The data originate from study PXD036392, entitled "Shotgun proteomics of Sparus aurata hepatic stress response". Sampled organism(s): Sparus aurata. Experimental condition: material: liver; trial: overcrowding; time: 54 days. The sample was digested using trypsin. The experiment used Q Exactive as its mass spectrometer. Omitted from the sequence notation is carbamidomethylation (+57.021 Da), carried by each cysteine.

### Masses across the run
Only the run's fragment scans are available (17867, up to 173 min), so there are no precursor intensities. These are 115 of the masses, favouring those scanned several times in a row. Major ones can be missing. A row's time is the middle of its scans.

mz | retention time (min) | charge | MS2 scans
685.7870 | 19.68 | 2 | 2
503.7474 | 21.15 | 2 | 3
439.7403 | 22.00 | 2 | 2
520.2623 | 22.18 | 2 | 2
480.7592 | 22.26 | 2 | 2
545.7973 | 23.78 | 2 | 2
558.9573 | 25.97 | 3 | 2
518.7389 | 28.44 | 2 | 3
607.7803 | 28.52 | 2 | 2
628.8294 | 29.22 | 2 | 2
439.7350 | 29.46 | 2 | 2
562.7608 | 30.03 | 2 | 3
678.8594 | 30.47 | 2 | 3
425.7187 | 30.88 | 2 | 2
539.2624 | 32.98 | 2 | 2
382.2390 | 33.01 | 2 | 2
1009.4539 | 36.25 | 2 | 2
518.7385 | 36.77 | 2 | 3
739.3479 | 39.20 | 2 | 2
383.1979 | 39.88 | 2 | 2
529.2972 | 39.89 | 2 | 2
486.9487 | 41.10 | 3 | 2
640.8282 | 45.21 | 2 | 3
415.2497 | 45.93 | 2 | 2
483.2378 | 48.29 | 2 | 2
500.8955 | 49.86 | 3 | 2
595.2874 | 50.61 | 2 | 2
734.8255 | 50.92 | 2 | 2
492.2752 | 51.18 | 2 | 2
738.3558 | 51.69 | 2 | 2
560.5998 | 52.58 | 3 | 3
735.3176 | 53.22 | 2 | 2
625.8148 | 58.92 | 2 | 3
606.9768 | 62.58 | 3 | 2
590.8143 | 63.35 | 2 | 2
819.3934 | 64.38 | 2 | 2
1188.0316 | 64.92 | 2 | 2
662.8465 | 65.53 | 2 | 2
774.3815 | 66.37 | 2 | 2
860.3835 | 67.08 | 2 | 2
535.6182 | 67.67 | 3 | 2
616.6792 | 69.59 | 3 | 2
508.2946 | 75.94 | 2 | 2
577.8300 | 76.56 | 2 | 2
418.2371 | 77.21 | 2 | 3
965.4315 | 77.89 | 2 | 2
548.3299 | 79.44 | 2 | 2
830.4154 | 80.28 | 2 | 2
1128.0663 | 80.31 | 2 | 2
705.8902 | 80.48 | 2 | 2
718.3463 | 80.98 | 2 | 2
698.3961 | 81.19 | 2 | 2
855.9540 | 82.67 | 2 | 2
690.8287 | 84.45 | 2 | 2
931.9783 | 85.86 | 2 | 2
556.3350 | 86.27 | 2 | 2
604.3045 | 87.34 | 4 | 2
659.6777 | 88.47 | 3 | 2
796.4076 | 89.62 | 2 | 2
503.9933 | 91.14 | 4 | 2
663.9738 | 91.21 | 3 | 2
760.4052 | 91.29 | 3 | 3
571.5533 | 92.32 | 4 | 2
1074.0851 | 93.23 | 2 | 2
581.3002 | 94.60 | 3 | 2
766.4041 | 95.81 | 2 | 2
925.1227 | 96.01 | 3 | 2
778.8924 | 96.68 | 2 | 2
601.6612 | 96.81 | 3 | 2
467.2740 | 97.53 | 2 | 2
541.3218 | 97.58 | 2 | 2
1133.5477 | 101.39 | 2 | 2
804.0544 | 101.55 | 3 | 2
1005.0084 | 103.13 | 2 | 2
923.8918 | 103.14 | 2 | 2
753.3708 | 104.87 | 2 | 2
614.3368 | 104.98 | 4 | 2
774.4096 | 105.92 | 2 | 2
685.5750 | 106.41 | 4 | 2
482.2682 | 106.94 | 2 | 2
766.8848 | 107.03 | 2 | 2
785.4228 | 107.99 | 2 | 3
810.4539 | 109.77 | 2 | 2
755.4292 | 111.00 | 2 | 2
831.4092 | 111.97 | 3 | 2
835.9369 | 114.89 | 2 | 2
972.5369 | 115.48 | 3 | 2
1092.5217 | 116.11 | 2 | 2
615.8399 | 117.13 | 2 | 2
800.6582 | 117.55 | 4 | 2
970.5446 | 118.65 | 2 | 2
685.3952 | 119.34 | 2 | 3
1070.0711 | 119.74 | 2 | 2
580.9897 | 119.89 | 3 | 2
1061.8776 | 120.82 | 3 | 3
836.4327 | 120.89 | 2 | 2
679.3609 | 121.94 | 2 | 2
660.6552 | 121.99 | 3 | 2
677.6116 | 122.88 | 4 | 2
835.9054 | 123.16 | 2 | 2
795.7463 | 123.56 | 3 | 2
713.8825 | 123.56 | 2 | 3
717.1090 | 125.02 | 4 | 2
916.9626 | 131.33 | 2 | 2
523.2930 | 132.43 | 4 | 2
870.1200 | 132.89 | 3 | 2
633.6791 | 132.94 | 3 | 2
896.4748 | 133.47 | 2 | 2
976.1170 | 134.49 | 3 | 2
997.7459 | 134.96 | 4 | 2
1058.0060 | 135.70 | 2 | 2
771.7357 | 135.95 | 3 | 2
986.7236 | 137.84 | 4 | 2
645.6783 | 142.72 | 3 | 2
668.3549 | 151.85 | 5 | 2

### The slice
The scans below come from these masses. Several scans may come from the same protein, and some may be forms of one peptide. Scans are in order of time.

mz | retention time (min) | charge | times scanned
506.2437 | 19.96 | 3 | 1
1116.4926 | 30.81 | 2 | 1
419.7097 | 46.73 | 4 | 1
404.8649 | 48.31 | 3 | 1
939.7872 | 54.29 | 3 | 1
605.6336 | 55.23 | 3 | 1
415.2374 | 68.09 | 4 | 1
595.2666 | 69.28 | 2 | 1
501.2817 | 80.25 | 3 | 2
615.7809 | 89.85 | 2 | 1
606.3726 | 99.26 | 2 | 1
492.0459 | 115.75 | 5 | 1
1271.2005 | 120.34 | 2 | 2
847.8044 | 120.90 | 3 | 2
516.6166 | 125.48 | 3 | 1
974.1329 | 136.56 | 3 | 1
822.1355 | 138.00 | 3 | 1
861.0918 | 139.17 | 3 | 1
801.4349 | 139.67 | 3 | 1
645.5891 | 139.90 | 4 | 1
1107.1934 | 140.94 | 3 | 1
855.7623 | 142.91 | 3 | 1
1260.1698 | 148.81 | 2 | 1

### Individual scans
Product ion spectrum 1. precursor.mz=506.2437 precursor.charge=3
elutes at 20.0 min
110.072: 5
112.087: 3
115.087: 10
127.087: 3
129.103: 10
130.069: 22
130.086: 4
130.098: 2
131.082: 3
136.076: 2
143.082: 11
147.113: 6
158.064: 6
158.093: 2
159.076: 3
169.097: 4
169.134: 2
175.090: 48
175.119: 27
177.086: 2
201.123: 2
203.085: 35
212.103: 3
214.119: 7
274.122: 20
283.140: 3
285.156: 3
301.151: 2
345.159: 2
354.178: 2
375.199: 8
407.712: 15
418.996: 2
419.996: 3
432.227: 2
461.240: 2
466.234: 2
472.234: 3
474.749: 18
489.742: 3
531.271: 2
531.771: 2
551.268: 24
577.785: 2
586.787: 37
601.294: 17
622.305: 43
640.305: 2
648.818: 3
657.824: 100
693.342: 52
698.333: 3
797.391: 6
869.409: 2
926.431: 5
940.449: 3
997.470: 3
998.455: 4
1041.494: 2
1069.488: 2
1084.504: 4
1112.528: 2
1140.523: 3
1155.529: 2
Shortlist:
  MAAAASAEGRPEAER - 0.99
Protein: Spectrin beta chain (SPTB, A0A671YX31)
Labelled peaks: 112.087 [R-NH3 immonium]; 115.087 [internal AA-CO]; 131.082 [internal AS-CO]; 143.082 [internal AA]; 158.093 [y1-NH3]; 159.076 [internal AS]; 175.090 [a2]; 175.119 [y1]; 203.085 [b2]; 214.119 [internal AAA]; 274.122 [b3]; 285.156 [internal AAAA]; 301.151 [y5(2+)]; 345.159 [b4]; 375.199 [y3]; 407.712 [y7(2+)]; 472.234 [y8(2+)]; 551.268 [y10(2+)]; 577.785 [y11-H2O(2+)]; 586.787 [y11(2+)]; 601.294 [y5]; 622.305 [y12(2+)]; 648.818 [y13-H2O(2+)]; 657.824 [y13(2+)]; 693.342 [y14(2+)]; 797.391 [y7-NH3]; 926.431 [y8-NH3]; 997.470 [y9-NH3]; 1084.504 [y10-NH3]

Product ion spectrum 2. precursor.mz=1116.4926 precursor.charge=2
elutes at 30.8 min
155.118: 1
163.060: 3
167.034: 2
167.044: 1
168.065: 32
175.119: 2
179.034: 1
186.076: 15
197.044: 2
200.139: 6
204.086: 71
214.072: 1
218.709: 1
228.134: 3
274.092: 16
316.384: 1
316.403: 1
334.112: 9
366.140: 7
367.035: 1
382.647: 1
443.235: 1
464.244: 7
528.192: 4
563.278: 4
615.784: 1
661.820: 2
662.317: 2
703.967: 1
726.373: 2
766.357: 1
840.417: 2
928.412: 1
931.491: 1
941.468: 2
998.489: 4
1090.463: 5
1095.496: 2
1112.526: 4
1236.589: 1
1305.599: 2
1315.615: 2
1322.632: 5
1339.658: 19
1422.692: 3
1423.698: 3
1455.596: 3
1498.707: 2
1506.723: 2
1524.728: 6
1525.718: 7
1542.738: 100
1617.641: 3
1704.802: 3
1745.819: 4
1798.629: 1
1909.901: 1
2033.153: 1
Shortlist:
  NIN[Glycan:HexNAc2Hex3]GTNYVSTTR - 0.90
Protein: Cathepsin Z (CTSZ, A0A671YI65)
Labelled peaks: 168.065 [HexNAc-2H2O]; 175.119 [y1]; 186.076 [HexNAc-H2O]; 200.139 [a2]; 204.086 [HexNAc]; 228.134 [b2]; 366.140 [HexHexNAc]; 464.244 [y4]; 528.192 [Hex2HexNAc]; 726.373 [y6]; 840.417 [y7]; 941.468 [y8]; 998.489 [y9]; 1095.496 [y10-NH3]; 1112.526 [y10]; 1339.658 [Y0]; 1542.738 [Y1]; 1745.819 [Y2]

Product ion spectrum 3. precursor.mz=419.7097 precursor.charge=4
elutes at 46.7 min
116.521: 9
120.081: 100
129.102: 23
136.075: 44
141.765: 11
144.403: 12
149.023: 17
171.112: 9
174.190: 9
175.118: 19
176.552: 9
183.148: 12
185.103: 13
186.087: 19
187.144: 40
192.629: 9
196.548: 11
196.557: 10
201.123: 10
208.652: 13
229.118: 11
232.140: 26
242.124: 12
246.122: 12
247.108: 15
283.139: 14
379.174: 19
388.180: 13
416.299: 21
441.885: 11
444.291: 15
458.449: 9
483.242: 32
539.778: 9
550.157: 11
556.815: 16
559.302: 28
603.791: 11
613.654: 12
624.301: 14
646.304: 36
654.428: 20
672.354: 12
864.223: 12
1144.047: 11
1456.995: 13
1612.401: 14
Shortlist:
  IKLDSDMVQYGGHGR - 0.90
Protein: 1,4-alpha-glucan branching enzyme (GBE1, A0A671V463)
Labelled peaks: 136.075 [Y immonium]; 175.118 [y1]; 185.103 [y3(2+)]; 232.140 [y2]; 242.124 [y5(2+)]; 379.174 [y7-NH3(2+)]; 483.242 [y5]; 646.304 [y6]; 672.354 [b6]

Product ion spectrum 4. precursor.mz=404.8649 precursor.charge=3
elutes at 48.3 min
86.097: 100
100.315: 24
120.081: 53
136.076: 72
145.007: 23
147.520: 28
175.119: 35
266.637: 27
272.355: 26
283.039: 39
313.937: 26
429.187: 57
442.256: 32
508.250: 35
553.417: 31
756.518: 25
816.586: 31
Shortlist:
  YHQLYAFDR - 0.90
Protein: 1,4-alpha-glucan branching enzyme (GBE1, A0A671V463)
Labelled peaks: 86.097 [L/I immonium]; 120.081 [F immonium]; 136.076 [Y immonium]; 175.119 [y1]; 429.187 [b3]; 508.250 [y4]

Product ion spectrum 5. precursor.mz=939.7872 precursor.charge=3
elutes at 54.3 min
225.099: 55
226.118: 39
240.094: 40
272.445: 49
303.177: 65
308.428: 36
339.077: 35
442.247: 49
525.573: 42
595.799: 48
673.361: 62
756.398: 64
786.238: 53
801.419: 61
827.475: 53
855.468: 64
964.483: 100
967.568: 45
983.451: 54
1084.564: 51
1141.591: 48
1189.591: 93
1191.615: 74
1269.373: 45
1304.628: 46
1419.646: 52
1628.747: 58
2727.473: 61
Shortlist:
  VRDTGVQVTQGQEDDPQYQQLEQR - 0.90
Protein: Spectrin beta chain (SPTB, A0A671YX31)
Labelled peaks: 226.118 [internal PQ]; 303.177 [y2]; 673.361 [y5]; 756.398 [b7]; 801.419 [y6]; 827.475 [a8]; 855.468 [b8]; 964.483 [y7]; 1084.564 [b10]; 1141.591 [b11]; 1189.591 [y9]; 1304.628 [y10]; 1419.646 [y11]; 1628.747 [b15]

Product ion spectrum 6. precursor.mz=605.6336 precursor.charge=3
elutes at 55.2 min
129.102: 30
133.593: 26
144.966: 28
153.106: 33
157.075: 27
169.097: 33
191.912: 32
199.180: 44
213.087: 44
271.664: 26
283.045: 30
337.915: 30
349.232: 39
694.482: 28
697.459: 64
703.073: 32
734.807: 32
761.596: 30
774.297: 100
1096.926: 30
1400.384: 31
Shortlist:
  DDRGSGADAGDTPAVLAVK - 0.60
  none of these - 0.40
Protein: Delta-aminolevulinic acid dehydratase (ALAD, A0A671XVW2), if the peptide is right
Labelled peaks: 129.102 [y1-H2O]; 349.232 [y7(2+)]; 697.459 [y7]; 774.297 [b8]

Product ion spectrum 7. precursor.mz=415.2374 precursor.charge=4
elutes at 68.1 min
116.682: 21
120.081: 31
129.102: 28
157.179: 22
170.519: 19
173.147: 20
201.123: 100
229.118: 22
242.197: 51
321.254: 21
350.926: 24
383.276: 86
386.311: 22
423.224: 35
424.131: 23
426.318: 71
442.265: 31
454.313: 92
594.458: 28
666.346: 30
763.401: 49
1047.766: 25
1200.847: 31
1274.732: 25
Shortlist:
  RIIAVDINPDKFEK - 0.90
Protein: Alcohol dehydrogenase 1 (LOC115566466, A0A671WN04)
Labelled peaks: 120.081 [F immonium]; 129.102 [y1-H2O]; 201.123 [internal DI-CO]; 229.118 [internal DI]; 242.197 [a2]; 383.276 [b3]; 423.224 [y3]; 426.318 [a4]; 454.313 [b4]; 666.346 [y5]; 763.401 [y6]

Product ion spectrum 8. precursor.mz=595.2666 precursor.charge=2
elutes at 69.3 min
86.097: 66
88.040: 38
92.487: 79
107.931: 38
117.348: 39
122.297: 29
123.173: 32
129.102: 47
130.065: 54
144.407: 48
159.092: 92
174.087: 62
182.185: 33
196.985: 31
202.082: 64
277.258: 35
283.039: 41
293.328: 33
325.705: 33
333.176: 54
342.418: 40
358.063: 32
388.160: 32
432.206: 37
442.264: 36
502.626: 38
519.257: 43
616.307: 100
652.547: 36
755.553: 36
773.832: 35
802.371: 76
Shortlist:
  NSWGEPWGEK - 0.99
Protein: Cathepsin Z (CTSZ, A0A671YI65)
Labelled peaks: 129.102 [y1-H2O]; 159.092 [W immonium]; 174.087 [a2]; 202.082 [b2]; 333.176 [y3]; 388.160 [b3]; 519.257 [y4]; 616.307 [y5]; 802.371 [y7]

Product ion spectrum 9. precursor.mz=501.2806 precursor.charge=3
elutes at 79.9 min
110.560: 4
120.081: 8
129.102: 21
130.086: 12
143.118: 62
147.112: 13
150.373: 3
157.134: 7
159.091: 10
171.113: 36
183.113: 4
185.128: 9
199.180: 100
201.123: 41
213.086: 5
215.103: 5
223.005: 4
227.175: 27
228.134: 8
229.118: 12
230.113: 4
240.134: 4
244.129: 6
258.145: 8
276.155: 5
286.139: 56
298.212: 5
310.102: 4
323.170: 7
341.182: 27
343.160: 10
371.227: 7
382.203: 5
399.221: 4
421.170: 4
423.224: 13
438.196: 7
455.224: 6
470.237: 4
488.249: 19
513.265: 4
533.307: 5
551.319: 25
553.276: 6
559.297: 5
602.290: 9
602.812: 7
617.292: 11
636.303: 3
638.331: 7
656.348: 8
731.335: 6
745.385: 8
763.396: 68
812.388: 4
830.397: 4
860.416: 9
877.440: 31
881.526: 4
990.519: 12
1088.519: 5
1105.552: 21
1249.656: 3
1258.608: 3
Compared with scan 7, the neutral mass is about 156.10 Da lighter. Shared peaks include scan 7's y3 and y6. Shifted by that mass: scan 7's b3 to 227.175 (b2 here), b4 to 298.212 (b3 here).
Shortlist:
  IIAVDINPDKFEK - 0.99
Protein: Alcohol dehydrogenase 1 (LOC115566466, A0A671WN04)
Labelled peaks: 120.081 [F immonium]; 129.102 [y1-H2O]; 130.086 [y1-NH3]; 143.118 [internal AV-CO]; 147.112 [y1]; 157.134 [internal IA-CO]; 171.113 [internal AV]; 185.128 [internal IA]; 199.180 [a2]; 201.123 [internal DI-CO]; 213.086 [internal PD]; 215.103 [internal VD]; 227.175 [b2]; 228.134 [internal IN]; 229.118 [internal DI]; 244.129 [internal DK]; 258.145 [y2-H2O]; 276.155 [y2]; 286.139 [internal AVD]; 298.212 [b3]; 341.182 [internal PDK]; 343.160 [internal DIN]; 382.203 [y6(2+)]; 399.221 [internal IAVD]; 423.224 [y3]; 455.224 [internal NPDK]; 488.249 [internal PDKF]; 533.307 [y4-H2O]; 551.319 [y4]; 553.276 [y9(2+)]; 602.812 [y10(2+)]; 617.292 [internal PDKFE]; 638.331 [y11(2+)]; 745.385 [y6-H2O]; 763.396 [y6]; 860.416 [y7-NH3]; 877.440 [y7]; 990.519 [y8]; 1088.519 [y9-NH3]; 1105.552 [y9]

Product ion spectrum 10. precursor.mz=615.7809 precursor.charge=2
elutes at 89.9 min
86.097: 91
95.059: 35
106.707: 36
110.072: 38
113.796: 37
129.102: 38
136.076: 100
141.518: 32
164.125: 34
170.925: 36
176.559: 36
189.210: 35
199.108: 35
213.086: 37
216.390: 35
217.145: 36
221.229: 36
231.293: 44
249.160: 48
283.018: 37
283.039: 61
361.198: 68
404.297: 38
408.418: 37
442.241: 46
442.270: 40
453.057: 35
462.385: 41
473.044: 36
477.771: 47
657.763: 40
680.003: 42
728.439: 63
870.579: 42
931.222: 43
Shortlist:
  DPAPTSWDWR - 0.60
  none of these - 0.40
Protein: Cathepsin F (ctsf, A0A671YBA4), if the peptide is right
Labelled peaks: 213.086 [b2]; 361.198 [y2]

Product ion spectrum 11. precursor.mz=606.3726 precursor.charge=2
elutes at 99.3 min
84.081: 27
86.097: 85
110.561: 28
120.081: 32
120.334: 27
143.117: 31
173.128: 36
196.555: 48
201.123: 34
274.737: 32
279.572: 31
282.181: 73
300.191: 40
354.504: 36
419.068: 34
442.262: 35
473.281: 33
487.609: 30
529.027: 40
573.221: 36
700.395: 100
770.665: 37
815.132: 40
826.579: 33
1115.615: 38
Shortlist:
  VTVVIPEVSIR - 0.90
Protein: glucuronosyltransferase (LOC115573261, A0A671YTP2)
Labelled peaks: 86.097 [L/I immonium]; 173.128 [a2]; 201.123 [b2]; 282.181 [b3-H2O]; 300.191 [b3]; 700.395 [y6]

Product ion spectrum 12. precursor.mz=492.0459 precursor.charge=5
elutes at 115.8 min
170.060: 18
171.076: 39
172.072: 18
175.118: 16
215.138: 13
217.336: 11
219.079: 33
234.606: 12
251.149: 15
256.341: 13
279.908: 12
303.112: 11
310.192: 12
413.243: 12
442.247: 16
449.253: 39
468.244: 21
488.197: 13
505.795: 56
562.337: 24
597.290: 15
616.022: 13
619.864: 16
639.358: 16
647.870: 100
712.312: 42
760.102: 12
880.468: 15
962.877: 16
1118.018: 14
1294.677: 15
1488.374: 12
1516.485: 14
Shortlist:
  ELKDEDWDMGNIIHTLTNRR - 0.90
Protein: 1,4-alpha-glucan branching enzyme (GBE1, A0A671V463)
Labelled peaks: 172.072 [internal GN]; 175.118 [y1]; 215.138 [a2]; 251.149 [internal IH]; 303.112 [internal MGN]; 413.243 [y10(3+)]; 449.253 [y7(2+)]; 468.244 [b4-H2O]; 488.197 [internal KDED]; 505.795 [y8(2+)]; 562.337 [y9(2+)]; 597.290 [b5-H2O]; 639.358 [y11-NH3(2+)]; 647.870 [y11(2+)]; 712.312 [b6-H2O]; 880.468 [y7-NH3]

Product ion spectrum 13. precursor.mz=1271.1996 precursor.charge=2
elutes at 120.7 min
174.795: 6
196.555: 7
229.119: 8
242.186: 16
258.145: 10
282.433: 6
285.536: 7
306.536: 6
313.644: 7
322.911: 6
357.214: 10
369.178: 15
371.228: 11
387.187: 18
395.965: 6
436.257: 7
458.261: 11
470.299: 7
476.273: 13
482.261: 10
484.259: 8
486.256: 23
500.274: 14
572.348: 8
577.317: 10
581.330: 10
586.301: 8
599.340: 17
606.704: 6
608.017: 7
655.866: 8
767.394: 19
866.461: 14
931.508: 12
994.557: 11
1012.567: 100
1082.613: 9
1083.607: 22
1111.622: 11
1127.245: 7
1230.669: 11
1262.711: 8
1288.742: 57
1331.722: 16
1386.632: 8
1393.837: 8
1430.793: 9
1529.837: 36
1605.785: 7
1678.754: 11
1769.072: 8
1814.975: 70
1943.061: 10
Shortlist:
  VETGVLKPGMVVTFAPPQLTTEVK - 0.98
Protein: Elongation factor 1-alpha (LOC115578802, A0A671YVJ2)
Labelled peaks: 229.119 [b2]; 242.186 [internal LK]; 258.145 [internal TGV]; 357.214 [y3-H2O]; 369.178 [b4-H2O]; 371.228 [internal TGVL]; 387.187 [b4]; 436.257 [internal PPQL]; 458.261 [y4-H2O]; 476.273 [y4]; 484.259 [internal PGMVV]; 486.256 [b5]; 577.317 [y5]; 581.330 [b6-H2O]; 599.340 [b6]; 1083.607 [y10]; 1111.622 [b11]; 1230.669 [y11]; 1331.722 [y12]; 1430.793 [y13]; 1529.837 [b15]; 1814.975 [y17]; 1943.061 [y18]

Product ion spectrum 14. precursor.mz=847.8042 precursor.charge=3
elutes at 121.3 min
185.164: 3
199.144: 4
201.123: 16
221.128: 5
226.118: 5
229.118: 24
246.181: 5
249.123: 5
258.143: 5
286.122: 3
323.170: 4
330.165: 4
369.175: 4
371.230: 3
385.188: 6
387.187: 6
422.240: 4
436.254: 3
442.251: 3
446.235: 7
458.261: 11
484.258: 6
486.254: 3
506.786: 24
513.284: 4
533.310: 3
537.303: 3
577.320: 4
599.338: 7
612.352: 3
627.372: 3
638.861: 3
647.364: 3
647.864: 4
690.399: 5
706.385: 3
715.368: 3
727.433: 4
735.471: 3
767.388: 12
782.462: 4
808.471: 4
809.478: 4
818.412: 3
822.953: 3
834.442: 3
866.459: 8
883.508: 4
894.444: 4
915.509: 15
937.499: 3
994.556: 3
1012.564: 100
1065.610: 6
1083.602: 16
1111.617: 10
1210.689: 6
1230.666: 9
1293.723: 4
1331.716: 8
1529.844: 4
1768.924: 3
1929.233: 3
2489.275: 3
The same neutral mass as scan 13, at another charge. The peaks in common include scan 13's b5, b6, b11, b15, y5, y10, y11 and y12.
Shortlist:
  VETGVLKPGMVVTFAPPQLTTEVK - 0.99
Protein: Elongation factor 1-alpha (LOC115578802, A0A671YVJ2)
Labelled peaks: 199.144 [internal VV]; 201.123 [a2]; 221.128 [internal TF-CO]; 226.118 [internal PQ]; 229.118 [b2]; 246.181 [y2]; 249.123 [internal TF]; 258.143 [internal TGV]; 286.122 [internal PGM]; 323.170 [internal PPQ]; 330.165 [b3]; 369.175 [b4-H2O]; 371.230 [internal TGVL]; 385.188 [internal PGMV]; 387.187 [b4]; 436.254 [internal PPQL]; 458.261 [y8(2+)]; 484.258 [internal PGMVV]; 486.254 [b5]; 537.303 [internal PPQLT]; 577.320 [y5]; 599.338 [b6]; 647.364 [b13-H2O(2+)]; 647.864 [b13-H2O(2+) iso1]; 690.399 [y6]; 727.433 [b7]; 915.509 [y8]; 1083.602 [y10]; 1111.617 [b11]; 1210.689 [b12]; 1230.666 [y11]; 1293.723 [b13-H2O]; 1331.716 [y12]; 1529.844 [b15]

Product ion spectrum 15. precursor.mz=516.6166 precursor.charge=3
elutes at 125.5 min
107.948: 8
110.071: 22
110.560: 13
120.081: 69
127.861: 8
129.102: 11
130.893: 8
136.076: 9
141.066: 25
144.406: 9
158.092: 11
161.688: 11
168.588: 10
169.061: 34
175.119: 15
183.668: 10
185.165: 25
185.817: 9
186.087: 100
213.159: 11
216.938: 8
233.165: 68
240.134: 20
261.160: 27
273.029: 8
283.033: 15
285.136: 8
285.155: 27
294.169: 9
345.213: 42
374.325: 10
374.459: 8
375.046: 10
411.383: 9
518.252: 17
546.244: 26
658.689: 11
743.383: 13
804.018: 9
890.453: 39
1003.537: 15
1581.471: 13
Shortlist:
  ANVLFIFNFHPTK - 0.99
Protein: 1,4-alpha-glucan branching enzyme (GBE1, A0A671V463)
Labelled peaks: 110.071 [H immonium]; 120.081 [F immonium]; 129.102 [y1-H2O]; 158.092 [a2]; 169.061 [b2-NH3]; 185.165 [internal VL-CO]; 186.087 [b2]; 213.159 [internal VL]; 233.165 [internal LF-CO]; 261.160 [internal LF]; 285.136 [internal FH]; 285.155 [b3]; 345.213 [y3]; 546.244 [internal FNFH]; 743.383 [y6]; 890.453 [y7]; 1003.537 [y8]

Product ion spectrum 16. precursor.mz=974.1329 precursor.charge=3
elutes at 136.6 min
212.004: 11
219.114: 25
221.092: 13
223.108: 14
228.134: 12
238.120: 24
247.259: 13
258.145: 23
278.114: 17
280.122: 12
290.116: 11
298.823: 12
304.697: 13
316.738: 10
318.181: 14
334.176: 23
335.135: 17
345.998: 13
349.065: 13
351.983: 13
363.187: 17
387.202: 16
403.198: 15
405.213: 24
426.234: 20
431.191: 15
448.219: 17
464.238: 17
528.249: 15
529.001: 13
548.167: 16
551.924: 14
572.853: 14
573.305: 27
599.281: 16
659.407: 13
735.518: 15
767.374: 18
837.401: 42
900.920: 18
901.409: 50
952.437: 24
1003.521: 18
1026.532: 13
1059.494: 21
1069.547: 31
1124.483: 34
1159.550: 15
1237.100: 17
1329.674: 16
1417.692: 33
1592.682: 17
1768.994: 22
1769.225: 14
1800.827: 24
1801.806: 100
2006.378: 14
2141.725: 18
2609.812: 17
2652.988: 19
Shortlist:
  IGYNPASVAFVPISGWHGDN[Deamidated]MLETSEK - 0.90
Protein: Elongation factor 1-alpha (LOC115578802, A0A671YVJ2)
Labelled peaks: 258.145 [y2-H2O]; 318.181 [internal VAF]; 334.176 [b3]; 335.135 [internal GYN]; 363.187 [y3]; 405.213 [internal SVAF]; 426.234 [internal PASVA]; 431.191 [b4-NH3]; 448.219 [b4]; 464.238 [y4]; 528.249 [b5-NH3]; 573.305 [internal PASVAF]; 599.281 [b6-NH3]; 837.401 [y7]; 901.409 [y16(2+)]; 952.437 [y8]; 1124.483 [y10]; 1237.100 [y23(2+)]; 1801.806 [y16]

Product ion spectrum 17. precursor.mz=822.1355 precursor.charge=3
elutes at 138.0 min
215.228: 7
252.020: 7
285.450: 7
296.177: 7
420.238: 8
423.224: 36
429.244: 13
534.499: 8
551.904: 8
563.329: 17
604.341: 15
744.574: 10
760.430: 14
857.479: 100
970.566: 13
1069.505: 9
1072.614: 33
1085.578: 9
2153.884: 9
Shortlist:
  LAGAIHPLLDAPPIDIPGVTAGSLR - 0.90
Protein: Pyridine nucleotide-disulfide oxidoreductase domain-containing protein 2 (pyroxd2, A0A671VYA8)
Labelled peaks: 420.238 [y9-H2O(2+)]; 423.224 [internal PPID]; 429.244 [y9(2+)]; 563.329 [b6]; 604.341 [y6]; 760.430 [y8]; 857.479 [y9]; 970.566 [y10]; 1072.614 [b11]

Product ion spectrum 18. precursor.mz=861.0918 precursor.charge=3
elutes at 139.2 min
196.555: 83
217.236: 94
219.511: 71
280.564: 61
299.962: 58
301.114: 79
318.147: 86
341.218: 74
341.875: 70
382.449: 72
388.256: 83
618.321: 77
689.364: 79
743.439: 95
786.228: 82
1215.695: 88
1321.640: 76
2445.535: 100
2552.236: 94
Shortlist:
  VLQFMGTSTFSEYTVM[Oxidation]NQIAVAK - 0.40
  VLQFM[Oxidation]GTSTFSEYTVMNQIAVAK - 0.20
  none of these - 0.40
Positional isomers that this scan does not fully resolve.
Protein: Alcohol dehydrogenase 1 (LOC115566466, A0A671WN04), if the peptide is right
Labelled peaks, assuming the first: 341.218 [b3]; 388.256 [y4]; 618.321 [y11-H2O(2+)]; 743.439 [y7]

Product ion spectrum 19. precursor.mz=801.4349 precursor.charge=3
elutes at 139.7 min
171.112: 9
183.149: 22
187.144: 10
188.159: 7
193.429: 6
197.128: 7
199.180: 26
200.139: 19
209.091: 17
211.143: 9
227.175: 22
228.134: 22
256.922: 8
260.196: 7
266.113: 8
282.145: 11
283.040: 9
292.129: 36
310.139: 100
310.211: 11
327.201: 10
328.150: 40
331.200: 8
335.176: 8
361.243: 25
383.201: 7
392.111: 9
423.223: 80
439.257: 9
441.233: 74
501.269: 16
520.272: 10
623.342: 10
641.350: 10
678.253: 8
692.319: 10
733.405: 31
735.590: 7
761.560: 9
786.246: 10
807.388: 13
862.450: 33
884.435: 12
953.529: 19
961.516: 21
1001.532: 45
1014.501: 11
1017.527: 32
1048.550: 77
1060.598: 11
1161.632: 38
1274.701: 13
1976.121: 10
Shortlist:
  AVLANESMLAQLLSRLSGVNGMK - 0.90
Protein: X-box-binding protein 1 (A0A671TTJ9)
Labelled peaks: 171.112 [b2]; 335.176 [y3]; 961.516 [y9]; 1048.550 [y10]; 1161.632 [y11]; 1274.701 [y12]

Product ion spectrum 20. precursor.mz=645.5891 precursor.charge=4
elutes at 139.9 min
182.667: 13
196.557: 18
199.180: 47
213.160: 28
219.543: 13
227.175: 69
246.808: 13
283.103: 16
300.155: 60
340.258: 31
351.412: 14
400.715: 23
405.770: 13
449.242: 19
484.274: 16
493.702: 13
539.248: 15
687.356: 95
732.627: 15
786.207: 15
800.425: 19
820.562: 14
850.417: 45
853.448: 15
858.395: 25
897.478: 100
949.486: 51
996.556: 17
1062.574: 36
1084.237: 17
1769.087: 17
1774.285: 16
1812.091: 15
Shortlist:
  EGNANGTTLLEALDAIVPPSRPTDK - 0.60
  none of these - 0.40
Protein: Elongation factor 1-alpha (LOC115578802, A0A671YVJ2), if the peptide is right
Labelled peaks: 283.103 [b3-H2O]; 300.155 [internal ALD]; 400.715 [y7(2+)]; 449.242 [y8(2+)]; 800.425 [y7]; 858.395 [b9]; 897.478 [y8]; 996.556 [y9]

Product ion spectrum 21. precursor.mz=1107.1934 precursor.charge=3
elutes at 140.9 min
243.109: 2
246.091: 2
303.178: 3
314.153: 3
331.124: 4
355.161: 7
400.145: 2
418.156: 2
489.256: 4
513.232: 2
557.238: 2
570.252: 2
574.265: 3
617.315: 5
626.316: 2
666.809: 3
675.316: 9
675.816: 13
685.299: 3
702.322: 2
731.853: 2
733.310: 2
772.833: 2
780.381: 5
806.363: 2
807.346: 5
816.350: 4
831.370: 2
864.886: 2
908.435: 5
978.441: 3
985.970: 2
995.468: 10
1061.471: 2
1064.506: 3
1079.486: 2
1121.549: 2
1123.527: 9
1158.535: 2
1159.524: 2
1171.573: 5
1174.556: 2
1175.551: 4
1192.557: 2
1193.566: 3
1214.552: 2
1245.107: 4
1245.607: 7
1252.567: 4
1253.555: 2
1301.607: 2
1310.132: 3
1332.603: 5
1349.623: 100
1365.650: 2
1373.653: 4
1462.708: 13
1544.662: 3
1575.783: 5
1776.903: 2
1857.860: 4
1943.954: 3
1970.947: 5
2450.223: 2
Shortlist:
  VTMNQQEFTLSAGDSLLIPEQSQYQWQR with a sodium ion in place of a proton (+21.982 Da) (unlocalised) - 0.90
Protein: 3-hydroxyanthranilate 3,4-dioxygenase (HAAO, A0A671V7P0)
Labelled peaks: 243.109 [internal NQ]; 246.091 [internal MN]; 303.178 [y2]; 314.153 [b3-H2O]; 355.161 [internal PEQ]; 489.256 [y3]; 557.238 [b5-NH3]; 570.252 [internal PEQSQ]; 574.265 [b5]; 617.315 [y4]; 675.316 [y10(2+)]; 675.816 [y10(2+) iso1]; 685.299 [b6-NH3]; 702.322 [b6]; 731.853 [y11(2+)]; 733.310 [internal PEQSQY]; 780.381 [y5]; 831.370 [b7]; 908.435 [y6]; 978.441 [b8]; 995.468 [y7]; 1061.471 [b9-H2O]; 1064.506 [y18(2+)]; 1079.486 [b9]; 1123.527 [y8]; 1171.573 [y20(2+)]; 1174.556 [b10-H2O]; 1175.551 [b10-NH3]; 1192.557 [b10]; 1193.566 [b10 iso1]; 1245.107 [y21(2+)]; 1245.607 [y21(2+) iso1]; 1252.567 [y9]; 1349.623 [y10]; 1373.653 [y23(2+)]; 1462.708 [y11]; 1544.662 [b14]; 1575.783 [y12]; 1857.860 [b17]; 1970.947 [b18]

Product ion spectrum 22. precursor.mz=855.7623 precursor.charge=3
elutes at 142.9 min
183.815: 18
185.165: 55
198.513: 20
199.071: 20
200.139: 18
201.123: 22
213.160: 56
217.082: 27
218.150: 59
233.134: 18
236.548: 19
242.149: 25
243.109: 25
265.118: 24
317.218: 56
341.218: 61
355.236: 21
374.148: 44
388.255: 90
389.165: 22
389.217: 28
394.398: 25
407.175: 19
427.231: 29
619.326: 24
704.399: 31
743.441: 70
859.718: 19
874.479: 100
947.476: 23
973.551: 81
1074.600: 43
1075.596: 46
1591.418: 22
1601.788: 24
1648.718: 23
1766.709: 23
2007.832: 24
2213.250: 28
Shortlist:
  VLQFMGTSTFSEYTVMNQIAVAK - 0.90
Protein: Alcohol dehydrogenase 1 (LOC115566466, A0A671WN04)
Labelled peaks: 185.165 [a2]; 199.071 [internal SE-H2O]; 200.139 [y2-H2O]; 201.123 [y2-NH3]; 213.160 [b2]; 217.082 [internal SE]; 218.150 [y2]; 242.149 [internal LQ]; 243.109 [internal NQ]; 265.118 [internal YT]; 317.218 [y3]; 341.218 [b3]; 355.236 [internal IAVA]; 374.148 [internal MNQ]; 388.255 [y4]; 389.217 [internal LQF]; 407.175 [internal QFM]; 427.231 [internal NQIA]; 619.326 [b5]; 743.441 [y7]; 874.479 [y8]; 973.551 [y9]; 1074.600 [y10]; 1075.596 [y10 iso1]

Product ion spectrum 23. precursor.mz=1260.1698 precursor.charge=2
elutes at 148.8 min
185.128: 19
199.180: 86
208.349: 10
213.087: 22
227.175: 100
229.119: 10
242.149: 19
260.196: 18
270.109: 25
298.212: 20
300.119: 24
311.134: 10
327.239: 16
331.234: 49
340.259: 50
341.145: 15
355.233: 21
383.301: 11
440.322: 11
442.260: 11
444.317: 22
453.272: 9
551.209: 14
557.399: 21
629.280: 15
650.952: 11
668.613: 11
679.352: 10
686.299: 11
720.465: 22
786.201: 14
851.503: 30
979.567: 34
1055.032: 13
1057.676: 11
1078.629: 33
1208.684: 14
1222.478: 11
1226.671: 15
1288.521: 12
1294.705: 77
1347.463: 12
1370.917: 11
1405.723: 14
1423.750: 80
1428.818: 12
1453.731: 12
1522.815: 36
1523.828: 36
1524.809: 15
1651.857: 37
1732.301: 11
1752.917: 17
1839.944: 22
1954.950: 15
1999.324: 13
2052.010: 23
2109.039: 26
Shortlist:
  LILAGPDSTEVESEVQMYLLALK - 0.99
Protein: Microsomal triglyceride transfer protein (MTTP, A0A671WSY9)
Labelled peaks: 185.128 [internal LA]; 199.180 [a2]; 213.087 [internal PD]; 227.175 [b2]; 229.119 [internal EV]; 242.149 [internal LAG]; 260.196 [y2]; 270.109 [internal GPD]; 298.212 [internal ILA]; 300.119 [internal PDS]; 331.234 [y3]; 340.259 [b3]; 341.145 [internal AGPD]; 355.233 [internal ILAG]; 444.317 [y4]; 557.399 [y5]; 629.280 [internal PDSTEV]; 720.465 [y6]; 851.503 [y7]; 979.567 [y8]; 1055.032 [y19(2+)]; 1078.629 [y9]; 1294.705 [y11]; 1405.723 [y12-H2O]; 1423.750 [y12]; 1522.815 [y13]; 1523.828 [y13 iso1]; 1651.857 [y14]; 1752.917 [y15]; 1839.944 [y16]; 1954.950 [y17]; 2052.010 [y18]; 2109.039 [y19]

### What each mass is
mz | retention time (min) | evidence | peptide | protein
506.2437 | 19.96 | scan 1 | MAAAASAEGRPEAER | SPTB
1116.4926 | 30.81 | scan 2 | NIN[Glycan:HexNAc2Hex3]GTNYVSTTR | CTSZ
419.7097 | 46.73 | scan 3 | IKLDSDMVQYGGHGR | GBE1
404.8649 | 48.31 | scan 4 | YHQLYAFDR | GBE1
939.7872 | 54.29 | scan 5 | VRDTGVQVTQGQEDDPQYQQLEQR | SPTB
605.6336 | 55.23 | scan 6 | DDRGSGADAGDTPAVLAVK (uncertain) | ALAD, if the peptide is right
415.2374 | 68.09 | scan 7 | RIIAVDINPDKFEK | Alcohol dehydrogenase 1 (A0A671WN04)
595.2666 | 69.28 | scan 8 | NSWGEPWGEK | CTSZ
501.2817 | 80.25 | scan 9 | IIAVDINPDKFEK | Alcohol dehydrogenase 1 (A0A671WN04)
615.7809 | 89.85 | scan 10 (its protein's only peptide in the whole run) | DPAPTSWDWR (uncertain) | ctsf, if the peptide is right (rests on one peptide)
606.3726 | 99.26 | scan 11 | VTVVIPEVSIR | glucuronosyltransferase (A0A671YTP2)
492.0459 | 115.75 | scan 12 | ELKDEDWDMGNIIHTLTNRR | GBE1
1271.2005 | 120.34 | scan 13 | VETGVLKPGMVVTFAPPQLTTEVK | Elongation factor 1-alpha (A0A671YVJ2)
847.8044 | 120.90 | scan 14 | VETGVLKPGMVVTFAPPQLTTEVK | Elongation factor 1-alpha (A0A671YVJ2)
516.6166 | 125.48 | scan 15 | ANVLFIFNFHPTK | GBE1
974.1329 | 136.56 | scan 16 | IGYNPASVAFVPISGWHGDN[Deamidated]MLETSEK | Elongation factor 1-alpha (A0A671YVJ2)
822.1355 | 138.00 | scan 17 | LAGAIHPLLDAPPIDIPGVTAGSLR | pyroxd2
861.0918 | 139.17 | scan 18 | VLQFMGTSTFSEYTVM[Oxidation]NQIAVAK (only a guess) | Alcohol dehydrogenase 1 (A0A671WN04), if the peptide is right
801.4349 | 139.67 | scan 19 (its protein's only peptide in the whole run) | AVLANESMLAQLLSRLSGVNGMK | X-box-binding protein 1 (A0A671TTJ9) (rests on one peptide)
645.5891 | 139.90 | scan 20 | EGNANGTTLLEALDAIVPPSRPTDK (uncertain) | Elongation factor 1-alpha (A0A671YVJ2), if the peptide is right
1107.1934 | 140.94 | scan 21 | VTMNQQEFTLSAGDSLLIPEQSQYQWQR, carrying a sodium ion in place of a proton (+21.982 Da) at an undetermined site | HAAO
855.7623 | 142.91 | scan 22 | VLQFMGTSTFSEYTVMNQIAVAK | Alcohol dehydrogenase 1 (A0A671WN04)
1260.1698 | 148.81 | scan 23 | LILAGPDSTEVESEVQMYLLALK | MTTP

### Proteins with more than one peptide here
- Scans 1 and 5: 2 peptides of Spectrin beta chain (SPTB, A0A671YX31). These scans cover residues 1124-1147 and 1556-1570 of its 2360 residues.
- Scans 2 and 8: 2 peptides of Cathepsin Z (CTSZ, A0A671YI65). These scans cover residues 81-92 and 272-281 of its 319 residues.
- Scans 3, 4, 12 and 15: 4 peptides of 1,4-alpha-glucan branching enzyme (GBE1, A0A671V463). These scans cover residues 434-453, 562-570, 604-616 and 633-647 of its 689 residues.
- Scans 7, 9 and 22: 3 peptides of Alcohol dehydrogenase 1 (LOC115566466, A0A671WN04). These scans cover residues 139-161 and 220-233 of its 398 residues. Scan 18 may belong here too.
- Scans 13, 14 and 16: 2 peptides of Elongation factor 1-alpha (LOC115578802, A0A671YVJ2). These scans cover residues 181-207 and 267-290 of its 462 residues. Scan 20 may belong here too.